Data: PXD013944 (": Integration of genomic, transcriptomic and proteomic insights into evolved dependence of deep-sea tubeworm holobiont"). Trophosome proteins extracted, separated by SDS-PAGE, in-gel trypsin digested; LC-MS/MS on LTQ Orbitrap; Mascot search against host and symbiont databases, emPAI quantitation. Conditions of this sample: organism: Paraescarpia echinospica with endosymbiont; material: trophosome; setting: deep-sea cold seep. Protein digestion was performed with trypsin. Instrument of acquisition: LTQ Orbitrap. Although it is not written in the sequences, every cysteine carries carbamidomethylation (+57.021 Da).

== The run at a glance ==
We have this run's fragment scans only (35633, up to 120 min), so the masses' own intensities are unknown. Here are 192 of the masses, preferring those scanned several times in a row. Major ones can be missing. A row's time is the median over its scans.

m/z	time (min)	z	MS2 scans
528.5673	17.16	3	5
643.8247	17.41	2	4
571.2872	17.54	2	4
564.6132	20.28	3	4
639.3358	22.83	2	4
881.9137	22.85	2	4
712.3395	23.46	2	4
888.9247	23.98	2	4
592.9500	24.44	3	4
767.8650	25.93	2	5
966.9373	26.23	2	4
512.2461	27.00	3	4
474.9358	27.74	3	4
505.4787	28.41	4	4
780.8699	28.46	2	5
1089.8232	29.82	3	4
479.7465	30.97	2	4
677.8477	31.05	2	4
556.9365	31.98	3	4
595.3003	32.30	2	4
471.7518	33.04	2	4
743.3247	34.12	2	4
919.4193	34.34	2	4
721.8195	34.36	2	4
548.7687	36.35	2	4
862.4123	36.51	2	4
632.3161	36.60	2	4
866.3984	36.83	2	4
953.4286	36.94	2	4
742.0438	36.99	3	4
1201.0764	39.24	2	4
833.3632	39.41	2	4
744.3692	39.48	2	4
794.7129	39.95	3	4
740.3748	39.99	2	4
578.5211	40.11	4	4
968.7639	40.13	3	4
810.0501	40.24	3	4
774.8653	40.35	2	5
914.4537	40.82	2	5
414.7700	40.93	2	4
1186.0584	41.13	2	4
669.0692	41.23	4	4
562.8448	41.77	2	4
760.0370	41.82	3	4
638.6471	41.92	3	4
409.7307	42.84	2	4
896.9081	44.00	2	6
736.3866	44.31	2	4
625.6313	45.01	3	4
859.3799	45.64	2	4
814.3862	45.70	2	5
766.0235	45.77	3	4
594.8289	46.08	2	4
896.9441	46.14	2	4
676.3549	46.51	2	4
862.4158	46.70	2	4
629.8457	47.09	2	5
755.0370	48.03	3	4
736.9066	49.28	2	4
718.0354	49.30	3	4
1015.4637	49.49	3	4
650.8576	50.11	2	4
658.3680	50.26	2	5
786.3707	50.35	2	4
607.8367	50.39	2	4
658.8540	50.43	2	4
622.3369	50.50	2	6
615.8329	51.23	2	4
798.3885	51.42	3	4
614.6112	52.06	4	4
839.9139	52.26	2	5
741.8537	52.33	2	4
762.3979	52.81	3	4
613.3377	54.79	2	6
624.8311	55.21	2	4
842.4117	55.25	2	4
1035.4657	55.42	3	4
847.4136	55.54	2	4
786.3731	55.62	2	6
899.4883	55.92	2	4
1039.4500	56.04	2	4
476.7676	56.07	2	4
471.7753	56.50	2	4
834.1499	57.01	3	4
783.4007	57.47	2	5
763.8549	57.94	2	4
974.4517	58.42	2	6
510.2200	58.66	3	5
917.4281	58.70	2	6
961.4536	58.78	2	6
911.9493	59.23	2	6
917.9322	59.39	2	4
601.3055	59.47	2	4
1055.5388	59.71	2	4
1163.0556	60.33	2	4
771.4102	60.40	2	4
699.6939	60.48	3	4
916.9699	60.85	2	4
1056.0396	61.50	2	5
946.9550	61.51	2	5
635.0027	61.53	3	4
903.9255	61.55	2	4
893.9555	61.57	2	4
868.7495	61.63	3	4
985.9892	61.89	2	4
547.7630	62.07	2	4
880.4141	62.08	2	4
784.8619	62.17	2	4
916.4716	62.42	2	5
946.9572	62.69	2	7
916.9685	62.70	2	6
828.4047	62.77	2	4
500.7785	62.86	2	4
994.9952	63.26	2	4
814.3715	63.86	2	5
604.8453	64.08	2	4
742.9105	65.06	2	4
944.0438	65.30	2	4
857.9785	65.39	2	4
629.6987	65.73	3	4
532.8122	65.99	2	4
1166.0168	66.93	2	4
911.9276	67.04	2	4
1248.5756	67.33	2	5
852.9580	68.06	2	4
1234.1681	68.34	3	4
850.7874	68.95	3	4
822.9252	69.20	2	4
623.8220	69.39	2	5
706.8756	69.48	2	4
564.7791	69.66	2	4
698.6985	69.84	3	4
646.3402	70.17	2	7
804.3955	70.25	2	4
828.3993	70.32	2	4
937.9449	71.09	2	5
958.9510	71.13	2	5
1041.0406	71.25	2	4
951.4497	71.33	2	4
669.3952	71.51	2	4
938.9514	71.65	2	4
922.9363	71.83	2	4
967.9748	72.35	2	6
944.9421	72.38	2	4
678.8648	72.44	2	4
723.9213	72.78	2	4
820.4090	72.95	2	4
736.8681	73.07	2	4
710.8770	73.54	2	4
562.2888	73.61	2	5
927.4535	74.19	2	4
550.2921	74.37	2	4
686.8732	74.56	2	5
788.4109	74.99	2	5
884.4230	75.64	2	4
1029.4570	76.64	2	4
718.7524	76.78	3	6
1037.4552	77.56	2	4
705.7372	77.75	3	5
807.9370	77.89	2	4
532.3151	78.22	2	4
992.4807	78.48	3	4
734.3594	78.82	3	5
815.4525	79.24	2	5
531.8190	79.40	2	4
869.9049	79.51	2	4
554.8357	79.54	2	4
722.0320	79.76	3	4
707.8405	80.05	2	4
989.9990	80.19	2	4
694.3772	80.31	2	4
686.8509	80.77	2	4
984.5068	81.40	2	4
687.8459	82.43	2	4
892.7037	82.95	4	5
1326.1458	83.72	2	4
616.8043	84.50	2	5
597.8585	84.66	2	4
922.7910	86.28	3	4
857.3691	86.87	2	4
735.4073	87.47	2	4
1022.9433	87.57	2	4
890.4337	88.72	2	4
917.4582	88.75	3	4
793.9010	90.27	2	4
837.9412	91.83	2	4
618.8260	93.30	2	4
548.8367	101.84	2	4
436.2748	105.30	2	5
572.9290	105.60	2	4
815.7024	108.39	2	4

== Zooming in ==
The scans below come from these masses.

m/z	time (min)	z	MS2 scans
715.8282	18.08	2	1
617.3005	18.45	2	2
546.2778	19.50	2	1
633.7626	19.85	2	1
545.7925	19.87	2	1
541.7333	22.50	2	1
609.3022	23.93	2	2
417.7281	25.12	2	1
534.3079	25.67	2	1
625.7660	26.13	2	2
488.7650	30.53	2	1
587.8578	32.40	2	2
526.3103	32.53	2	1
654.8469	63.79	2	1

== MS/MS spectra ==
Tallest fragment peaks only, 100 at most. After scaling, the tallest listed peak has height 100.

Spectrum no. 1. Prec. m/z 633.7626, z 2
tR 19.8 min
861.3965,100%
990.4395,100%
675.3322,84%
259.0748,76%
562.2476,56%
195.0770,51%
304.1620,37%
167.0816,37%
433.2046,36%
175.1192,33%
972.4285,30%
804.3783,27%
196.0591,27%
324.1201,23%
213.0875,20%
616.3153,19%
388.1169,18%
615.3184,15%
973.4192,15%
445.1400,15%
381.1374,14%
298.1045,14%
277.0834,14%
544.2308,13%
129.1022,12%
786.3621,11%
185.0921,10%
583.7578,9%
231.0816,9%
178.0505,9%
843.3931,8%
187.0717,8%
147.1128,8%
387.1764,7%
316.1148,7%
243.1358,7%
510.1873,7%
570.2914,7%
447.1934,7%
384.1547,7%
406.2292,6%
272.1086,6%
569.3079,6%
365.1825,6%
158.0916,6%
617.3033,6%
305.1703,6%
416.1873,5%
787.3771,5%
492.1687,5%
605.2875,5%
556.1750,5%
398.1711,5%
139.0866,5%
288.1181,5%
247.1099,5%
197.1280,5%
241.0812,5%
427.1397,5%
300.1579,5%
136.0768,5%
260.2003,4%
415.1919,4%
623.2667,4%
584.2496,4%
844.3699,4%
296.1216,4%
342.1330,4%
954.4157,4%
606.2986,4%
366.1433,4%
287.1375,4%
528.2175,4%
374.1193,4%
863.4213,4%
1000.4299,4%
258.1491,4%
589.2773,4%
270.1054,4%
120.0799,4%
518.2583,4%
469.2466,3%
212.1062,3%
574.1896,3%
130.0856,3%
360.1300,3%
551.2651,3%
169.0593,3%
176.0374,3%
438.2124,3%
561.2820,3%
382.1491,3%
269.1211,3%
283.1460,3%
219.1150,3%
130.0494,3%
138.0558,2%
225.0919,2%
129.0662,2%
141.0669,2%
Best match: EM(+15.99)EGELEEER
Confidence in the match: 99%
Fragment annotation: 861.3965 [y7], 990.4395 [y8], 675.3322 [y5], 259.0748 [b2-H2O], 562.2476 [y4], 304.1620 [y2], 433.2046 [y3], 175.1192 [y1], 972.4285 [y8-H2O], 804.3783 [y6], 213.0875 [b2-CH4SO], 388.1169 [b3-H2O], 973.4192 [y8-NH3], 445.1400 [b4-H2O], 298.1045 [int. EGE-H2O], 277.0834 [b2], 786.3621 [y6-H2O], 843.3931 [y7-H2O], 187.0717 [int. EG], 316.1148 [int. EGE], 243.1358 [int. EL], 158.0916 [y1-NH3], 300.1579 [int. GEL], 415.1919 [y3-H2O], 844.3699 [y7-NH3], 342.1330 [b3-CH4SO], 287.1375 [y2-NH3], 169.0593 [int. EG-H2O]

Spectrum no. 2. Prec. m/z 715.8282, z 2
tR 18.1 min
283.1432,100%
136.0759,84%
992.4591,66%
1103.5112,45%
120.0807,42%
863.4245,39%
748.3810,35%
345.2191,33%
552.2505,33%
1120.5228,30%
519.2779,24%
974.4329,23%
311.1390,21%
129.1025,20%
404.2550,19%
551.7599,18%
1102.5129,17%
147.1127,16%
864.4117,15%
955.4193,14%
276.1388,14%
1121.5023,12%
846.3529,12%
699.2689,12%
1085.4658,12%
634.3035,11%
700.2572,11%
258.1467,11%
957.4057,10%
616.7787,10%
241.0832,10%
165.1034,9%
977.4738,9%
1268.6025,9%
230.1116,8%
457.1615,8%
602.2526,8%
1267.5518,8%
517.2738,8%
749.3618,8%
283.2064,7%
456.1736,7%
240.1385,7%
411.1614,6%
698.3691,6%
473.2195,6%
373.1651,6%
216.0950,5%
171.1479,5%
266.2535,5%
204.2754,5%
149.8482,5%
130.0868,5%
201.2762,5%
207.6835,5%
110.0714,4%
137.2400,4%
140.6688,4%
Best match: YFQEDTQDKEK
Confidence in the match: 99%
Fragment annotation: 283.1432 [a2], 136.0759 [imm. Y], 992.4591 [y8], 1103.5112 [y9-NH3], 120.0807 [imm. F], 863.4245 [y7], 748.3810 [y6], 552.2505 [y9-NH3^2+], 1120.5228 [y9], 519.2779 [y4], 974.4329 [y8-H2O], 311.1390 [b2], 129.1025 [y1-H2O], 404.2550 [y3], 551.7599 [y9-H2O^2+], 1102.5129 [y9-H2O], 147.1127 [y1], 634.3035 [y10^2+], 258.1467 [y2-H2O], 130.0868 [y1-NH3]

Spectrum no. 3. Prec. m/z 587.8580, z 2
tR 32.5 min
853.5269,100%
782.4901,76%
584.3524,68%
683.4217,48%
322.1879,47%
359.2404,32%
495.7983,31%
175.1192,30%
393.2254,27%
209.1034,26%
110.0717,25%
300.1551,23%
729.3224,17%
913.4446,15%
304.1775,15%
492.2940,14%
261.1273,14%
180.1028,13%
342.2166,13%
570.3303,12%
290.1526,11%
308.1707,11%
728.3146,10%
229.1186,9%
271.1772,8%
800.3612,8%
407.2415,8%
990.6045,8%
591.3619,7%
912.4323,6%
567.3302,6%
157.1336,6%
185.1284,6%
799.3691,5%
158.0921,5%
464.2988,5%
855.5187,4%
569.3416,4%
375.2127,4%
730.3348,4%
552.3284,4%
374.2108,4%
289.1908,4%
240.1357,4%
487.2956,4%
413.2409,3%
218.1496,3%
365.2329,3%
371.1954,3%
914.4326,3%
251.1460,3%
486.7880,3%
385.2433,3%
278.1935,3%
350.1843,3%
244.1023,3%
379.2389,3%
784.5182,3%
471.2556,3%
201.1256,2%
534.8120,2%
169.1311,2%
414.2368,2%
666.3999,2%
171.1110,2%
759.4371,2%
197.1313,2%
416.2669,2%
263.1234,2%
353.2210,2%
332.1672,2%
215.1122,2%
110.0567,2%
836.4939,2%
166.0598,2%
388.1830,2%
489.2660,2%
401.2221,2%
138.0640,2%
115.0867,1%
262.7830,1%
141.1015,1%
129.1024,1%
Best match: ALHAVVPAALGR
Confidence in the match: 99%
Fragment annotation: 853.5269 [y9], 782.4901 [y8], 584.3524 [y6], 683.4217 [y7], 322.1879 [b3], 495.7983 [y10^2+], 175.1192 [y1], 393.2254 [b4], 209.1034 [int. HA], 110.0717 [imm. H], 304.1775 [b3-H2O], 492.2940 [b5], 342.2166 [y7^2+], 308.1707 [int. HAV], 407.2415 [int. HAVV], 591.3619 [b6], 567.3302 [y6-NH3], 157.1336 [a2], 185.1284 [b2], 158.0921 [y1-NH3], 464.2988 [a5], 375.2127 [b4-H2O], 240.1357 [int. PAA], 487.2956 [y5], 365.2329 [a4], 666.3999 [y7-NH3], 416.2669 [y4], 353.2210 [int. PAAL], 215.1122 [y2-NH3], 836.4939 [y9-NH3]

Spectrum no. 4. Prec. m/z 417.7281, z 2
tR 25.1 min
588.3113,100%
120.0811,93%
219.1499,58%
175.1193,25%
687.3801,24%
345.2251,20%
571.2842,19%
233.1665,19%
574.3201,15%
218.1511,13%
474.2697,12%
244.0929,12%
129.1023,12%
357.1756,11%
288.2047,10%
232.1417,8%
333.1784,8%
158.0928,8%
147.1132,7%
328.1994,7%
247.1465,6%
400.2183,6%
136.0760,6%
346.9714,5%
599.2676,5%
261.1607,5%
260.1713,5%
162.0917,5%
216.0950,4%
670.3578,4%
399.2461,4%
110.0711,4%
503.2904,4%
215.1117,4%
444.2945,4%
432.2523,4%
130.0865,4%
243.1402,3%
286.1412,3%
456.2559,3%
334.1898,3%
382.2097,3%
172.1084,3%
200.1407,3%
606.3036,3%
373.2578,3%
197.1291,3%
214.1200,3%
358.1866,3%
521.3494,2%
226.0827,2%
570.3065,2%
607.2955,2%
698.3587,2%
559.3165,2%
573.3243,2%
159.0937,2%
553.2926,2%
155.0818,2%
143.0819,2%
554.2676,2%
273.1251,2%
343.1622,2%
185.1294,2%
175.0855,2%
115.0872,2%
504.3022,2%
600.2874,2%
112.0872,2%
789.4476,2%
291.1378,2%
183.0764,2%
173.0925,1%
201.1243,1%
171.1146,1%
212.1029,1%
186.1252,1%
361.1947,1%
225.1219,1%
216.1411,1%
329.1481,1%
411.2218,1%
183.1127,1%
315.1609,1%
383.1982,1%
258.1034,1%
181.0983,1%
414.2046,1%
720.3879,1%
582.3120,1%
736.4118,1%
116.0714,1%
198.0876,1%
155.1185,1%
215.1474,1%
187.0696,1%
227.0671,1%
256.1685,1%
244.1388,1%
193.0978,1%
Best match: FVNELGR
Confidence in the match: 99%
Fragment annotation: 588.3113 [y5], 120.0811 [imm. F], 219.1499 [a2], 175.1193 [y1], 687.3801 [y6], 345.2251 [y3], 571.2842 [y5-NH3], 474.2697 [y4], 244.0929 [int. NE], 357.1756 [int. NEL], 232.1417 [y2], 158.0928 [y1-NH3], 328.1994 [y3-NH3], 247.1465 [b2], 670.3578 [y6-NH3], 215.1117 [y2-NH3], 456.2559 [y4-H2O], 214.1200 [int. VN], 226.0827 [int. NE-H2O], 570.3065 [y5-H2O], 343.1622 [int. VNE], 112.0872 [imm. R-NH3], 171.1146 [int. LG], 186.1252 [int. VN-CO]

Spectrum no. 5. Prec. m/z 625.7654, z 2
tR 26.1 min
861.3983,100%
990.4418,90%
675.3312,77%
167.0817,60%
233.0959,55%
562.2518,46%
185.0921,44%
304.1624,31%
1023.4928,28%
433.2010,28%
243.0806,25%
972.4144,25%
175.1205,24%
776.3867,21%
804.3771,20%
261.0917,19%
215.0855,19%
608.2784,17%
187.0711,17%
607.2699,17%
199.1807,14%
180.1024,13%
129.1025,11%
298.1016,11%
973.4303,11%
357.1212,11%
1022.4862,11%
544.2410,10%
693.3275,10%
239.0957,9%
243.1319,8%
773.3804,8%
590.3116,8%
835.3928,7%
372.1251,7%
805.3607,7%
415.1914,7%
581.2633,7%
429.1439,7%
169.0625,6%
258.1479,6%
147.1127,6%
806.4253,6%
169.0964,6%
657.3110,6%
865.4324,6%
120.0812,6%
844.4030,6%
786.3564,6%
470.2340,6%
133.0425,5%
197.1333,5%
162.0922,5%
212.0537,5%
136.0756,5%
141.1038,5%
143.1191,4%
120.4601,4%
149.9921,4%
Compared with scan 1, the neutral mass is about 15.99 Da lighter. Shared peaks include scan 1's y1, y2, y3, y4, y5, y6, y7 and y8. Moved by the same mass: scan 1's b2 to 261.0917.
Best match: EMEGELEEER
Confidence in the match: 99%
Fragment annotation: 861.3983 [y7], 990.4418 [y8], 675.3312 [y5], 233.0959 [a2], 562.2518 [y4], 304.1624 [y2], 433.2010 [y3], 243.0806 [b2-H2O], 175.1205 [y1], 804.3771 [y6], 261.0917 [b2], 187.0711 [int. EG], 544.2410 [y4-H2O], 372.1251 [b3-H2O], 415.1914 [y3-H2O], 429.1439 [b4-H2O], 169.0625 [int. EG-H2O]

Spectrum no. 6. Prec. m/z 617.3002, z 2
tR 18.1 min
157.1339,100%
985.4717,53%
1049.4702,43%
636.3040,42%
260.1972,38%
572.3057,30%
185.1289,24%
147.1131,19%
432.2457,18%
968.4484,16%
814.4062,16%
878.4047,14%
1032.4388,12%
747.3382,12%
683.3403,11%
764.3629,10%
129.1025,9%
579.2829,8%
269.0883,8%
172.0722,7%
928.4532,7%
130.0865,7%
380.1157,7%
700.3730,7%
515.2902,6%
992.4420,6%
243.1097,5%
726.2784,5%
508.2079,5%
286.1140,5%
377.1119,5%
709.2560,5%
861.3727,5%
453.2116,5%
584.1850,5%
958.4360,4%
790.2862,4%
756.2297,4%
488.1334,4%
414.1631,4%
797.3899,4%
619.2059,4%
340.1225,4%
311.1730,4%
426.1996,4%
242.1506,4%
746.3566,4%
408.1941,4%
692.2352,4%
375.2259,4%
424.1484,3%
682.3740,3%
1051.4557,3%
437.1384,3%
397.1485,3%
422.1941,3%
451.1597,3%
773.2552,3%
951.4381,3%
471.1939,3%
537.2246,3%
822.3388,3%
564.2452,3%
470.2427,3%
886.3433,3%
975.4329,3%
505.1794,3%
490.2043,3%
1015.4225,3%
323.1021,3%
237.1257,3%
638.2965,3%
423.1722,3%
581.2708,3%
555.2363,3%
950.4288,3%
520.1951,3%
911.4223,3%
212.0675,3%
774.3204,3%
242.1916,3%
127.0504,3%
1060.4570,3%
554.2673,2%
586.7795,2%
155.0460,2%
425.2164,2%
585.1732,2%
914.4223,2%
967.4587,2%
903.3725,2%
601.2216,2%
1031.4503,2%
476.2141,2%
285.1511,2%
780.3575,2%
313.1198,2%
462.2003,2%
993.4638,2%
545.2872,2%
Best match: AIGNNQGM(+15.99)GDIK
Confidence in the match: 99%
Fragment annotation: 157.1339 [a2], 985.4717 [y10-CH4SO], 1049.4702 [y10], 636.3040 [y6], 260.1972 [y2], 572.3057 [y6-CH4SO], 185.1289 [b2], 147.1131 [y1], 432.2457 [y4], 814.4062 [y8-CH4SO], 878.4047 [y8], 1032.4388 [y10-NH3], 747.3382 [y7-NH3], 764.3629 [y7], 129.1025 [y1-H2O], 579.2829 [y5], 172.0722 [int. GN], 928.4532 [y9-CH4SO], 130.0865 [y1-NH3], 992.4420 [y9], 243.1097 [int. NQ], 286.1140 [int. GNN], 377.1119 [int. GM(+15.99)GD], 861.3727 [y8-NH3], 453.2116 [b5-NH3], 242.1506 [b3], 746.3566 [y7-H2O], 375.2259 [y3], 638.2965 [b7-NH3], 581.2708 [b6-NH3], 1031.4503 [y10-H2O]

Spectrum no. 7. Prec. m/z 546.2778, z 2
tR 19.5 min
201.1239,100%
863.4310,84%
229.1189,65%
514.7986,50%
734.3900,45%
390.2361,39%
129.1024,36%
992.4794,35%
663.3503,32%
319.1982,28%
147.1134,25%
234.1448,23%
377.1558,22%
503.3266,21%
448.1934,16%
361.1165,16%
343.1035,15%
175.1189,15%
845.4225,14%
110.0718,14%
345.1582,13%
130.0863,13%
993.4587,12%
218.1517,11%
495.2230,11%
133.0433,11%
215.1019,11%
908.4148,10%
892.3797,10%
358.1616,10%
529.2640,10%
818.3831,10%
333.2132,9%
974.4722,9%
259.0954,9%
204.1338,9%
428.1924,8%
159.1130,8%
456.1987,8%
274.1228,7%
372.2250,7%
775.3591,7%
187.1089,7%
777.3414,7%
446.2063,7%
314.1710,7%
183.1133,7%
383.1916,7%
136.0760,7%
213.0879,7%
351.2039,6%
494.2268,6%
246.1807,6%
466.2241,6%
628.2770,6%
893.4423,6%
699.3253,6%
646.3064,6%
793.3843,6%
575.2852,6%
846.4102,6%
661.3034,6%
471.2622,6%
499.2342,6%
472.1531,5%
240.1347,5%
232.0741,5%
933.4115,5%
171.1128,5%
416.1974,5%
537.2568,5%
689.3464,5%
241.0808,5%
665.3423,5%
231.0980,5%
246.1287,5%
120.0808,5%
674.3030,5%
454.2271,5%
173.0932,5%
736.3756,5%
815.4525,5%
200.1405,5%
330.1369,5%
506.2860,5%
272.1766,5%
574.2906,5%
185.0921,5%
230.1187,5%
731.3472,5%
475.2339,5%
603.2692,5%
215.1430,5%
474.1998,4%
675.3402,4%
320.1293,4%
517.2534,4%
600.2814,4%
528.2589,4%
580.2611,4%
Best match: VEEACIATAK
Confidence in the match: 99%
Fragment annotation: 201.1239 [a2], 863.4310 [y8], 229.1189 [b2], 734.3900 [y7], 390.2361 [y4], 129.1024 [y1-H2O], 992.4794 [y9], 663.3503 [y6], 319.1982 [y3], 147.1134 [y1], 503.3266 [y5], 361.1165 [int. EAC], 845.4225 [y8-H2O], 345.1582 [int. ACI], 130.0863 [y1-NH3], 218.1517 [y2], 133.0433 [imm. C(cam)], 358.1616 [b3], 974.4722 [y9-H2O], 259.0954 [int. EE], 274.1228 [int. CI], 372.2250 [y4-H2O], 446.2063 [int. CIAT], 846.4102 [y8-NH3], 232.0741 [int. AC], 416.1974 [int. ACIA], 241.0808 [int. EE-H2O], 231.0980 [int. EE-CO], 246.1287 [int. CI-CO], 173.0932 [int. AT], 200.1405 [y2-H2O], 474.1998 [int. EACI]

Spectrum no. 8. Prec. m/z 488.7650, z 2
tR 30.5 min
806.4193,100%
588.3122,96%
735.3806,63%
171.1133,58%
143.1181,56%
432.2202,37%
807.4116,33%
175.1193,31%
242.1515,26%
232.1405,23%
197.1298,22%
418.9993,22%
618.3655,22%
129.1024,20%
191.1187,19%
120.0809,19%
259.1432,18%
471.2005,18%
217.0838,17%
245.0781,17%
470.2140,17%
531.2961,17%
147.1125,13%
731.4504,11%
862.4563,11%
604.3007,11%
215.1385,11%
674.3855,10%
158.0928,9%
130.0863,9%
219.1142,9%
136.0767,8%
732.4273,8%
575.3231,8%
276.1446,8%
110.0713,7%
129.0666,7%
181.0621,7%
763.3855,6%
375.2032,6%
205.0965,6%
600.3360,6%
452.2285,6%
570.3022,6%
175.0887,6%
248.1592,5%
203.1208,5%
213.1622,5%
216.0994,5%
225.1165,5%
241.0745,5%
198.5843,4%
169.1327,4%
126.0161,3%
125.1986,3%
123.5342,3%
Best match: AVAFGVAEGR
Confidence in the match: 99%
Fragment annotation: 806.4193 [y8], 588.3122 [y6], 735.3806 [y7], 171.1133 [b2], 143.1181 [a2], 432.2202 [y4], 175.1193 [y1], 242.1515 [b3], 232.1405 [y2], 191.1187 [int. AF-CO], 120.0809 [imm. F], 531.2961 [y5], 158.0928 [y1-NH3], 219.1142 [int. AF], 375.2032 [int. VAFG], 205.0965 [int. FG], 570.3022 [y6-H2O]

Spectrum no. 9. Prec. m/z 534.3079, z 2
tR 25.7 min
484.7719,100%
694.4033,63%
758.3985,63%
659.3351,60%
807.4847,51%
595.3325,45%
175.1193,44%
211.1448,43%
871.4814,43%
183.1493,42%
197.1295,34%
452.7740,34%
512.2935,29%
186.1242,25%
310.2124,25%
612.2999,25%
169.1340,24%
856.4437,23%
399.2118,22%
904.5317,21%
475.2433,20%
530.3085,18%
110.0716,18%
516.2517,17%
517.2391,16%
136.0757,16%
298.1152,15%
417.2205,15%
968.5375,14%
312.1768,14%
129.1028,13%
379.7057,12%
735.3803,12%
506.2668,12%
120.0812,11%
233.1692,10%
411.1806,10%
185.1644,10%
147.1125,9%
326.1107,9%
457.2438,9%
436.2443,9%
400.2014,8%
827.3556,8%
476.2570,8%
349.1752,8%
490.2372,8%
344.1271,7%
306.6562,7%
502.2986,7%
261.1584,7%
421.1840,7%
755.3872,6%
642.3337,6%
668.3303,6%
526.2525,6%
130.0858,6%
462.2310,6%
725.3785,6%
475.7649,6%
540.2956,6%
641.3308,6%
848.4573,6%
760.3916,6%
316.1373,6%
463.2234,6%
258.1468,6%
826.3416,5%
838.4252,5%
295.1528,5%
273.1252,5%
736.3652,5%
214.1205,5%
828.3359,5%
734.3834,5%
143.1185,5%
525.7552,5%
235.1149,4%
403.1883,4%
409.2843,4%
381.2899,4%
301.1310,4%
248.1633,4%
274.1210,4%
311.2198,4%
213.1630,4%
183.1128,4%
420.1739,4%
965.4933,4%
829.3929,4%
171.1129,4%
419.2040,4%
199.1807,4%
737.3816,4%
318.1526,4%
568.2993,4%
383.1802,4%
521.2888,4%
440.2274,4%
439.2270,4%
Best match: VPLVM(+15.99)LSHR
Confidence in the match: 99%
Fragment annotation: 484.7719 [y8^2+], 694.4033 [y6-CH4SO], 758.3985 [y6], 659.3351 [y5], 807.4847 [y7-CH4SO], 595.3325 [y5-CH4SO], 175.1193 [y1], 871.4814 [y7], 197.1295 [b2], 452.7740 [y8-CH4SO^2+], 512.2935 [y4], 310.2124 [b3], 169.1340 [a2], 399.2118 [y3], 904.5317 [y8-CH4SO], 110.0716 [imm. H], 968.5375 [y8], 312.1768 [y2], 379.7057 [y6^2+], 436.2443 [y7^2+], 476.2570 [y8-NH3^2+], 475.7649 [y8-H2O^2+], 641.3308 [y5-H2O], 295.1528 [y2-NH3], 409.2843 [b4], 381.2899 [a4]

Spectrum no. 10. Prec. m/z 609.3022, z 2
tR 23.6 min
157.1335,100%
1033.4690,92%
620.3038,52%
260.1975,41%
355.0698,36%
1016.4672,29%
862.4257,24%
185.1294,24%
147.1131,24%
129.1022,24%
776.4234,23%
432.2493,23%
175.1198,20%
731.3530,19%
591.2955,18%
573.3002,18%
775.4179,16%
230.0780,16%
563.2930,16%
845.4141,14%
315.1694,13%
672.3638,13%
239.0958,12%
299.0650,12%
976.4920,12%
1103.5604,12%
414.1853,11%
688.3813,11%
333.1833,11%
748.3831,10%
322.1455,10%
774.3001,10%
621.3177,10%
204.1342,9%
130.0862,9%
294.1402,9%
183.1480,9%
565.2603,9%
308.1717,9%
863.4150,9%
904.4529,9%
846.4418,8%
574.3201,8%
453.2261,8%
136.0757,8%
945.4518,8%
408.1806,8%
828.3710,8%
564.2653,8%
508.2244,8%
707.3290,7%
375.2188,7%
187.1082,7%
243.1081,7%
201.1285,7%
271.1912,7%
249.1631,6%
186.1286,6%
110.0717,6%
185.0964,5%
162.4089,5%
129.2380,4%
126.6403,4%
Compared with scan 6, the neutral mass is about 16.00 Da lighter. Shared peaks include scan 6's b2, y1, y2, y3 and y4. Moved by the same mass: that scan's y5 to 563.2930, y6 to 620.3038, y8 to 862.4257, y10 to 1033.4690.
Best match: AIGNNQGMGDIK
Confidence in the match: 99%
Fragment annotation: 157.1335 [a2], 1033.4690 [y10], 620.3038 [y6], 260.1975 [y2], 862.4257 [y8], 185.1294 [b2], 147.1131 [y1], 129.1022 [y1-H2O], 432.2493 [y4], 731.3530 [y7-NH3], 563.2930 [y5], 130.0862 [y1-NH3], 565.2603 [y11-NH3^2+], 375.2188 [y3], 243.1081 [int. NQ]

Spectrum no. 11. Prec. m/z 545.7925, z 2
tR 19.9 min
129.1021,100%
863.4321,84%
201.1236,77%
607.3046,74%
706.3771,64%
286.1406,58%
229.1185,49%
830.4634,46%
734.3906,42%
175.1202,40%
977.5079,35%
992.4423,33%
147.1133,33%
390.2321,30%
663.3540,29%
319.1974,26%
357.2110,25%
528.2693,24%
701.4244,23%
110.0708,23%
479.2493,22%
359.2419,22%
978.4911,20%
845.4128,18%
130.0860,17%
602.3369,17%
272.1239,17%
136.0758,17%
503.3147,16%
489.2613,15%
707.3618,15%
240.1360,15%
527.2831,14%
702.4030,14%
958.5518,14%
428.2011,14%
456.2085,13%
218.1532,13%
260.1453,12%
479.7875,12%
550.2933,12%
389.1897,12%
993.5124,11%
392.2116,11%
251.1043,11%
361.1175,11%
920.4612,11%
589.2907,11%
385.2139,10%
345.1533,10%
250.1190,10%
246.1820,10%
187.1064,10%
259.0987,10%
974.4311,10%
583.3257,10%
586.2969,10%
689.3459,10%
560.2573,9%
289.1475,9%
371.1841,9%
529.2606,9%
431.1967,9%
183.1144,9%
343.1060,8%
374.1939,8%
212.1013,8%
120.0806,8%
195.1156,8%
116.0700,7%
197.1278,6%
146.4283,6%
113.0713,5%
Best match: IGDVVGASGTSK
Confidence in the match: 99%
Fragment annotation: 129.1021 [y1-H2O], 607.3046 [y7], 706.3771 [y8], 286.1406 [b3], 977.5079 [y11], 147.1133 [y1], 479.2493 [y5], 130.0860 [y1-NH3], 272.1239 [int. GDV], 550.2933 [y6], 392.2116 [y4], 920.4612 [y10], 589.2907 [y7-H2O], 385.2139 [b4], 689.3459 [y8-NH3]
Probable second peptide in the scan: VEEACIATAK/2 at m/z 546.28, with 218.1532 [y2], 229.1185 [b2], 319.1974 [y3], 663.3540 [y6], 734.3906 [y7], 863.4321 [y8]

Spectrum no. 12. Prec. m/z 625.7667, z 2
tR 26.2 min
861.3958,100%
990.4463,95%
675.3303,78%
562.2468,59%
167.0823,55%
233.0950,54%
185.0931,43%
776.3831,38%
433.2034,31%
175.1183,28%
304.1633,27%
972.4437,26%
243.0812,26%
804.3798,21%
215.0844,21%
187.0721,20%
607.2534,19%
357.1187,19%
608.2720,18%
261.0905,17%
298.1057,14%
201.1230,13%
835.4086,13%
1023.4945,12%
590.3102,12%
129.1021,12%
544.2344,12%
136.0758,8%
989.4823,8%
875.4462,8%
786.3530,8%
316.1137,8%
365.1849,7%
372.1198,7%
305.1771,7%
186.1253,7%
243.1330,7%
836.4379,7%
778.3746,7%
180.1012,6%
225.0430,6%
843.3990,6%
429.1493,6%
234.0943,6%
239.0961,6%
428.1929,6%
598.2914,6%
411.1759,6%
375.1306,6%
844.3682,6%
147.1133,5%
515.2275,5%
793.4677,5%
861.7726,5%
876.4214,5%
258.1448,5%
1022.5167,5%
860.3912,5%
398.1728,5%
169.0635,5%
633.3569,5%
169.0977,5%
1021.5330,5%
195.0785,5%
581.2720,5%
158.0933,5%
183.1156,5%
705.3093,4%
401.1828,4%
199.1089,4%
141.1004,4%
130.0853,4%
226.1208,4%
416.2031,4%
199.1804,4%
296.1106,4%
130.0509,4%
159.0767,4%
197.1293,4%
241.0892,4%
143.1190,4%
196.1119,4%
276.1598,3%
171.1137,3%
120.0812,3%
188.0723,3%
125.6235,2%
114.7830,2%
The same precursor as scan 5 and at about the same time. Recurring here: that scan's y1, y2, y3, y4, y5, y6, y7 and y8.
Best match: EMEGELEEER
Confidence in the match: 99%
Fragment annotation: 861.3958 [y7], 990.4463 [y8], 675.3303 [y5], 562.2468 [y4], 233.0950 [a2], 433.2034 [y3], 175.1183 [y1], 304.1633 [y2], 243.0812 [b2-H2O], 804.3798 [y6], 187.0721 [int. EG], 261.0905 [b2], 298.1057 [int. EGE-H2O], 544.2344 [y4-H2O], 786.3530 [y6-H2O], 316.1137 [int. EGE], 372.1198 [b3-H2O], 243.1330 [int. EL], 429.1493 [b4-H2O], 844.3682 [y7-NH3], 158.0933 [y1-NH3], 159.0767 [int. EG-CO]

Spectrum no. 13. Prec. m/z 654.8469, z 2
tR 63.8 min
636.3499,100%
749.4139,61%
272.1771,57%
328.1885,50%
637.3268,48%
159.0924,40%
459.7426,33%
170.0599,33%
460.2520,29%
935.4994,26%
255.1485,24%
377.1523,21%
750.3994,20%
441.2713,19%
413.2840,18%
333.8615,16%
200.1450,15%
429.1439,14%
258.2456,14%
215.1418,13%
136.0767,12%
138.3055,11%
Best match: not identified

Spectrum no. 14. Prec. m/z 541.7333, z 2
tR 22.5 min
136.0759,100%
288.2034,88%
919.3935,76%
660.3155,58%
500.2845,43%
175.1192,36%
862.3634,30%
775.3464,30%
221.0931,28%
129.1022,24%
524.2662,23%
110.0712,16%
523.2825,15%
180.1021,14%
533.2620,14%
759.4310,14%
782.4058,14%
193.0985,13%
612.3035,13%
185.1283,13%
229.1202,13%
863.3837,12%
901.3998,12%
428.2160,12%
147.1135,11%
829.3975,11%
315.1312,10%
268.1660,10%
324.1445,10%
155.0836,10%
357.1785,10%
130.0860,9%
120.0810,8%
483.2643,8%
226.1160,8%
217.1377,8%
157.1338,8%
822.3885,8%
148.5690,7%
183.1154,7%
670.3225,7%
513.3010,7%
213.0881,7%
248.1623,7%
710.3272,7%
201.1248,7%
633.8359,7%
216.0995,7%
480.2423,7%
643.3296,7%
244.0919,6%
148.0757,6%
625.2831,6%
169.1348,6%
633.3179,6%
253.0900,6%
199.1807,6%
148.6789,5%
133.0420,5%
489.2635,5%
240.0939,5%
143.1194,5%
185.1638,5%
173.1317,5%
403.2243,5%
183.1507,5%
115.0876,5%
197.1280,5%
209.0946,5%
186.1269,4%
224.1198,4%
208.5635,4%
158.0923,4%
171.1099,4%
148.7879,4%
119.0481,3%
Best match: YGSDCPDLR
Confidence in the match: 99%
Fragment annotation: 136.0759 [imm. Y], 288.2034 [y2], 919.3935 [y8], 660.3155 [y5], 500.2845 [y4], 175.1192 [y1], 862.3634 [y7], 775.3464 [y6], 221.0931 [b2], 193.0985 [a2], 229.1202 [int. DL], 483.2643 [y4-NH3], 213.0881 [int. PD], 201.1248 [int. DL-CO], 133.0420 [imm. C(cam)], 403.2243 [y3], 158.0923 [y1-NH3]

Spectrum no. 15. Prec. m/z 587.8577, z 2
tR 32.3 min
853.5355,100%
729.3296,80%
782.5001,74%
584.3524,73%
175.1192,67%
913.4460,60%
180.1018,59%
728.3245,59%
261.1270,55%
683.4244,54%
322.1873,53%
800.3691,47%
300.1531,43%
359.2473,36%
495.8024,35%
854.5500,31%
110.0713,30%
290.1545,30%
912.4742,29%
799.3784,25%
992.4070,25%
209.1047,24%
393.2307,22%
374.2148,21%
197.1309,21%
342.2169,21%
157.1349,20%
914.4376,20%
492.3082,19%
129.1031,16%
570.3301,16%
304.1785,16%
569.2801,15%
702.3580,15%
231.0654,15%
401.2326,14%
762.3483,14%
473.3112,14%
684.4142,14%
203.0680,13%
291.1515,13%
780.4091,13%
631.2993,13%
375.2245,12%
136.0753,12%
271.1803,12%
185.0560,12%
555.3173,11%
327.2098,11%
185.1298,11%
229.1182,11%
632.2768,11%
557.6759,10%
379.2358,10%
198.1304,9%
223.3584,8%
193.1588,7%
Same precursor as scan 3 and at about the same time. Recurring here: that scan's b4, y1, y6, y7, y7^2+, y8, y9 and y10^2+.
Best match: ALHAVVPAALGR
Confidence in the match: 99%
Fragment annotation: 853.5355 [y9], 782.5001 [y8], 584.3524 [y6], 175.1192 [y1], 683.4244 [y7], 322.1873 [b3], 495.8024 [y10^2+], 110.0713 [imm. H], 393.2307 [b4], 342.2169 [y7^2+], 157.1349 [a2], 304.1785 [b3-H2O], 375.2245 [b4-H2O], 185.1298 [b2]

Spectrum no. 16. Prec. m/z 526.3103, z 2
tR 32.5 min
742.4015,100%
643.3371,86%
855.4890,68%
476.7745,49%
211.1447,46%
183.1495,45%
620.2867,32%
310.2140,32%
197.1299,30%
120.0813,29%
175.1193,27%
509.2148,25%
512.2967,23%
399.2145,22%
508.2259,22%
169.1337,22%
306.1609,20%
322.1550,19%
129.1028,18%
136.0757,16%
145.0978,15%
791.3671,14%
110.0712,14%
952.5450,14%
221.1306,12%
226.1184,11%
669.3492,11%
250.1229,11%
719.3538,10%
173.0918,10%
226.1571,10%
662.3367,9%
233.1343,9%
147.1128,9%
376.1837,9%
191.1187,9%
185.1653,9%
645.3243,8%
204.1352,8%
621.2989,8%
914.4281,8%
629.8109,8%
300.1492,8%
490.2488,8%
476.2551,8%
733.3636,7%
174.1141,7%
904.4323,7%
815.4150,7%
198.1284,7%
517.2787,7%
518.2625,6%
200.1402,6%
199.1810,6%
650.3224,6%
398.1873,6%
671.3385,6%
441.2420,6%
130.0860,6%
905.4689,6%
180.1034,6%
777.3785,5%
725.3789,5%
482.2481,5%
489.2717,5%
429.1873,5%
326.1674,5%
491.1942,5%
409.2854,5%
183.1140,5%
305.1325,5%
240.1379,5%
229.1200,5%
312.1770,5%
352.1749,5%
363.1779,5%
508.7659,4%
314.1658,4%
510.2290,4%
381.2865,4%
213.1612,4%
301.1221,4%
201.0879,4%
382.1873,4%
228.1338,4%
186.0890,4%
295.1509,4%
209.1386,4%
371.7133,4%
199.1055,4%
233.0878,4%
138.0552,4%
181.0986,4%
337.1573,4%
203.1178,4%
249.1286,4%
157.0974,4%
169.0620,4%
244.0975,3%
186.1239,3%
Relative to scan 9, the neutral mass is about 16.00 Da lighter. Shared peaks include scan 9's b2, b3, b4, y1, y2, y3 and y4. Moved by the same mass, divided by the ion's charge: scan 9's y5 to 643.3371, y6 to 742.4015, y7 to 855.4890, y8 to 952.5450, y8^2+ to 476.7745.
Best match: VPLVMLSHR
Confidence in the match: 99%
Fragment annotation: 742.4015 [y6], 643.3371 [y5], 855.4890 [y7], 476.7745 [y8^2+], 211.1447 [int. PL], 183.1495 [int. PL-CO], 310.2140 [b3], 197.1299 [b2], 175.1193 [y1], 512.2967 [y4], 399.2145 [y3], 169.1337 [a2], 110.0712 [imm. H], 952.5450 [y8], 185.1653 [int. LV-CO], 725.3789 [y6-NH3], 409.2854 [b4], 312.1770 [y2], 381.2865 [a4], 213.1612 [int. LV], 382.1873 [y3-NH3], 295.1509 [y2-NH3]

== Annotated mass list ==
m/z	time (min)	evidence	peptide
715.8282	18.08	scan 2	YFQEDTQDKEK
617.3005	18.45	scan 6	AIGNNQGM(+15.99)GDIK
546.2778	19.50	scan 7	VEEACIATAK
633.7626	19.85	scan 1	EM(+15.99)EGELEEER
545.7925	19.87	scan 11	IGDVVGASGTSK
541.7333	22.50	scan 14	YGSDCPDLR
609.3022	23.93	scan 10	AIGNNQGMGDIK
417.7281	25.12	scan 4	FVNELGR
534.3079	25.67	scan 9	VPLVM(+15.99)LSHR
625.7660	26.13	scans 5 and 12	EMEGELEEER
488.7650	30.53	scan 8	AVAFGVAEGR
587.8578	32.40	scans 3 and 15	ALHAVVPAALGR
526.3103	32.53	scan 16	VPLVMLSHR
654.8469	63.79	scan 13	unlabelled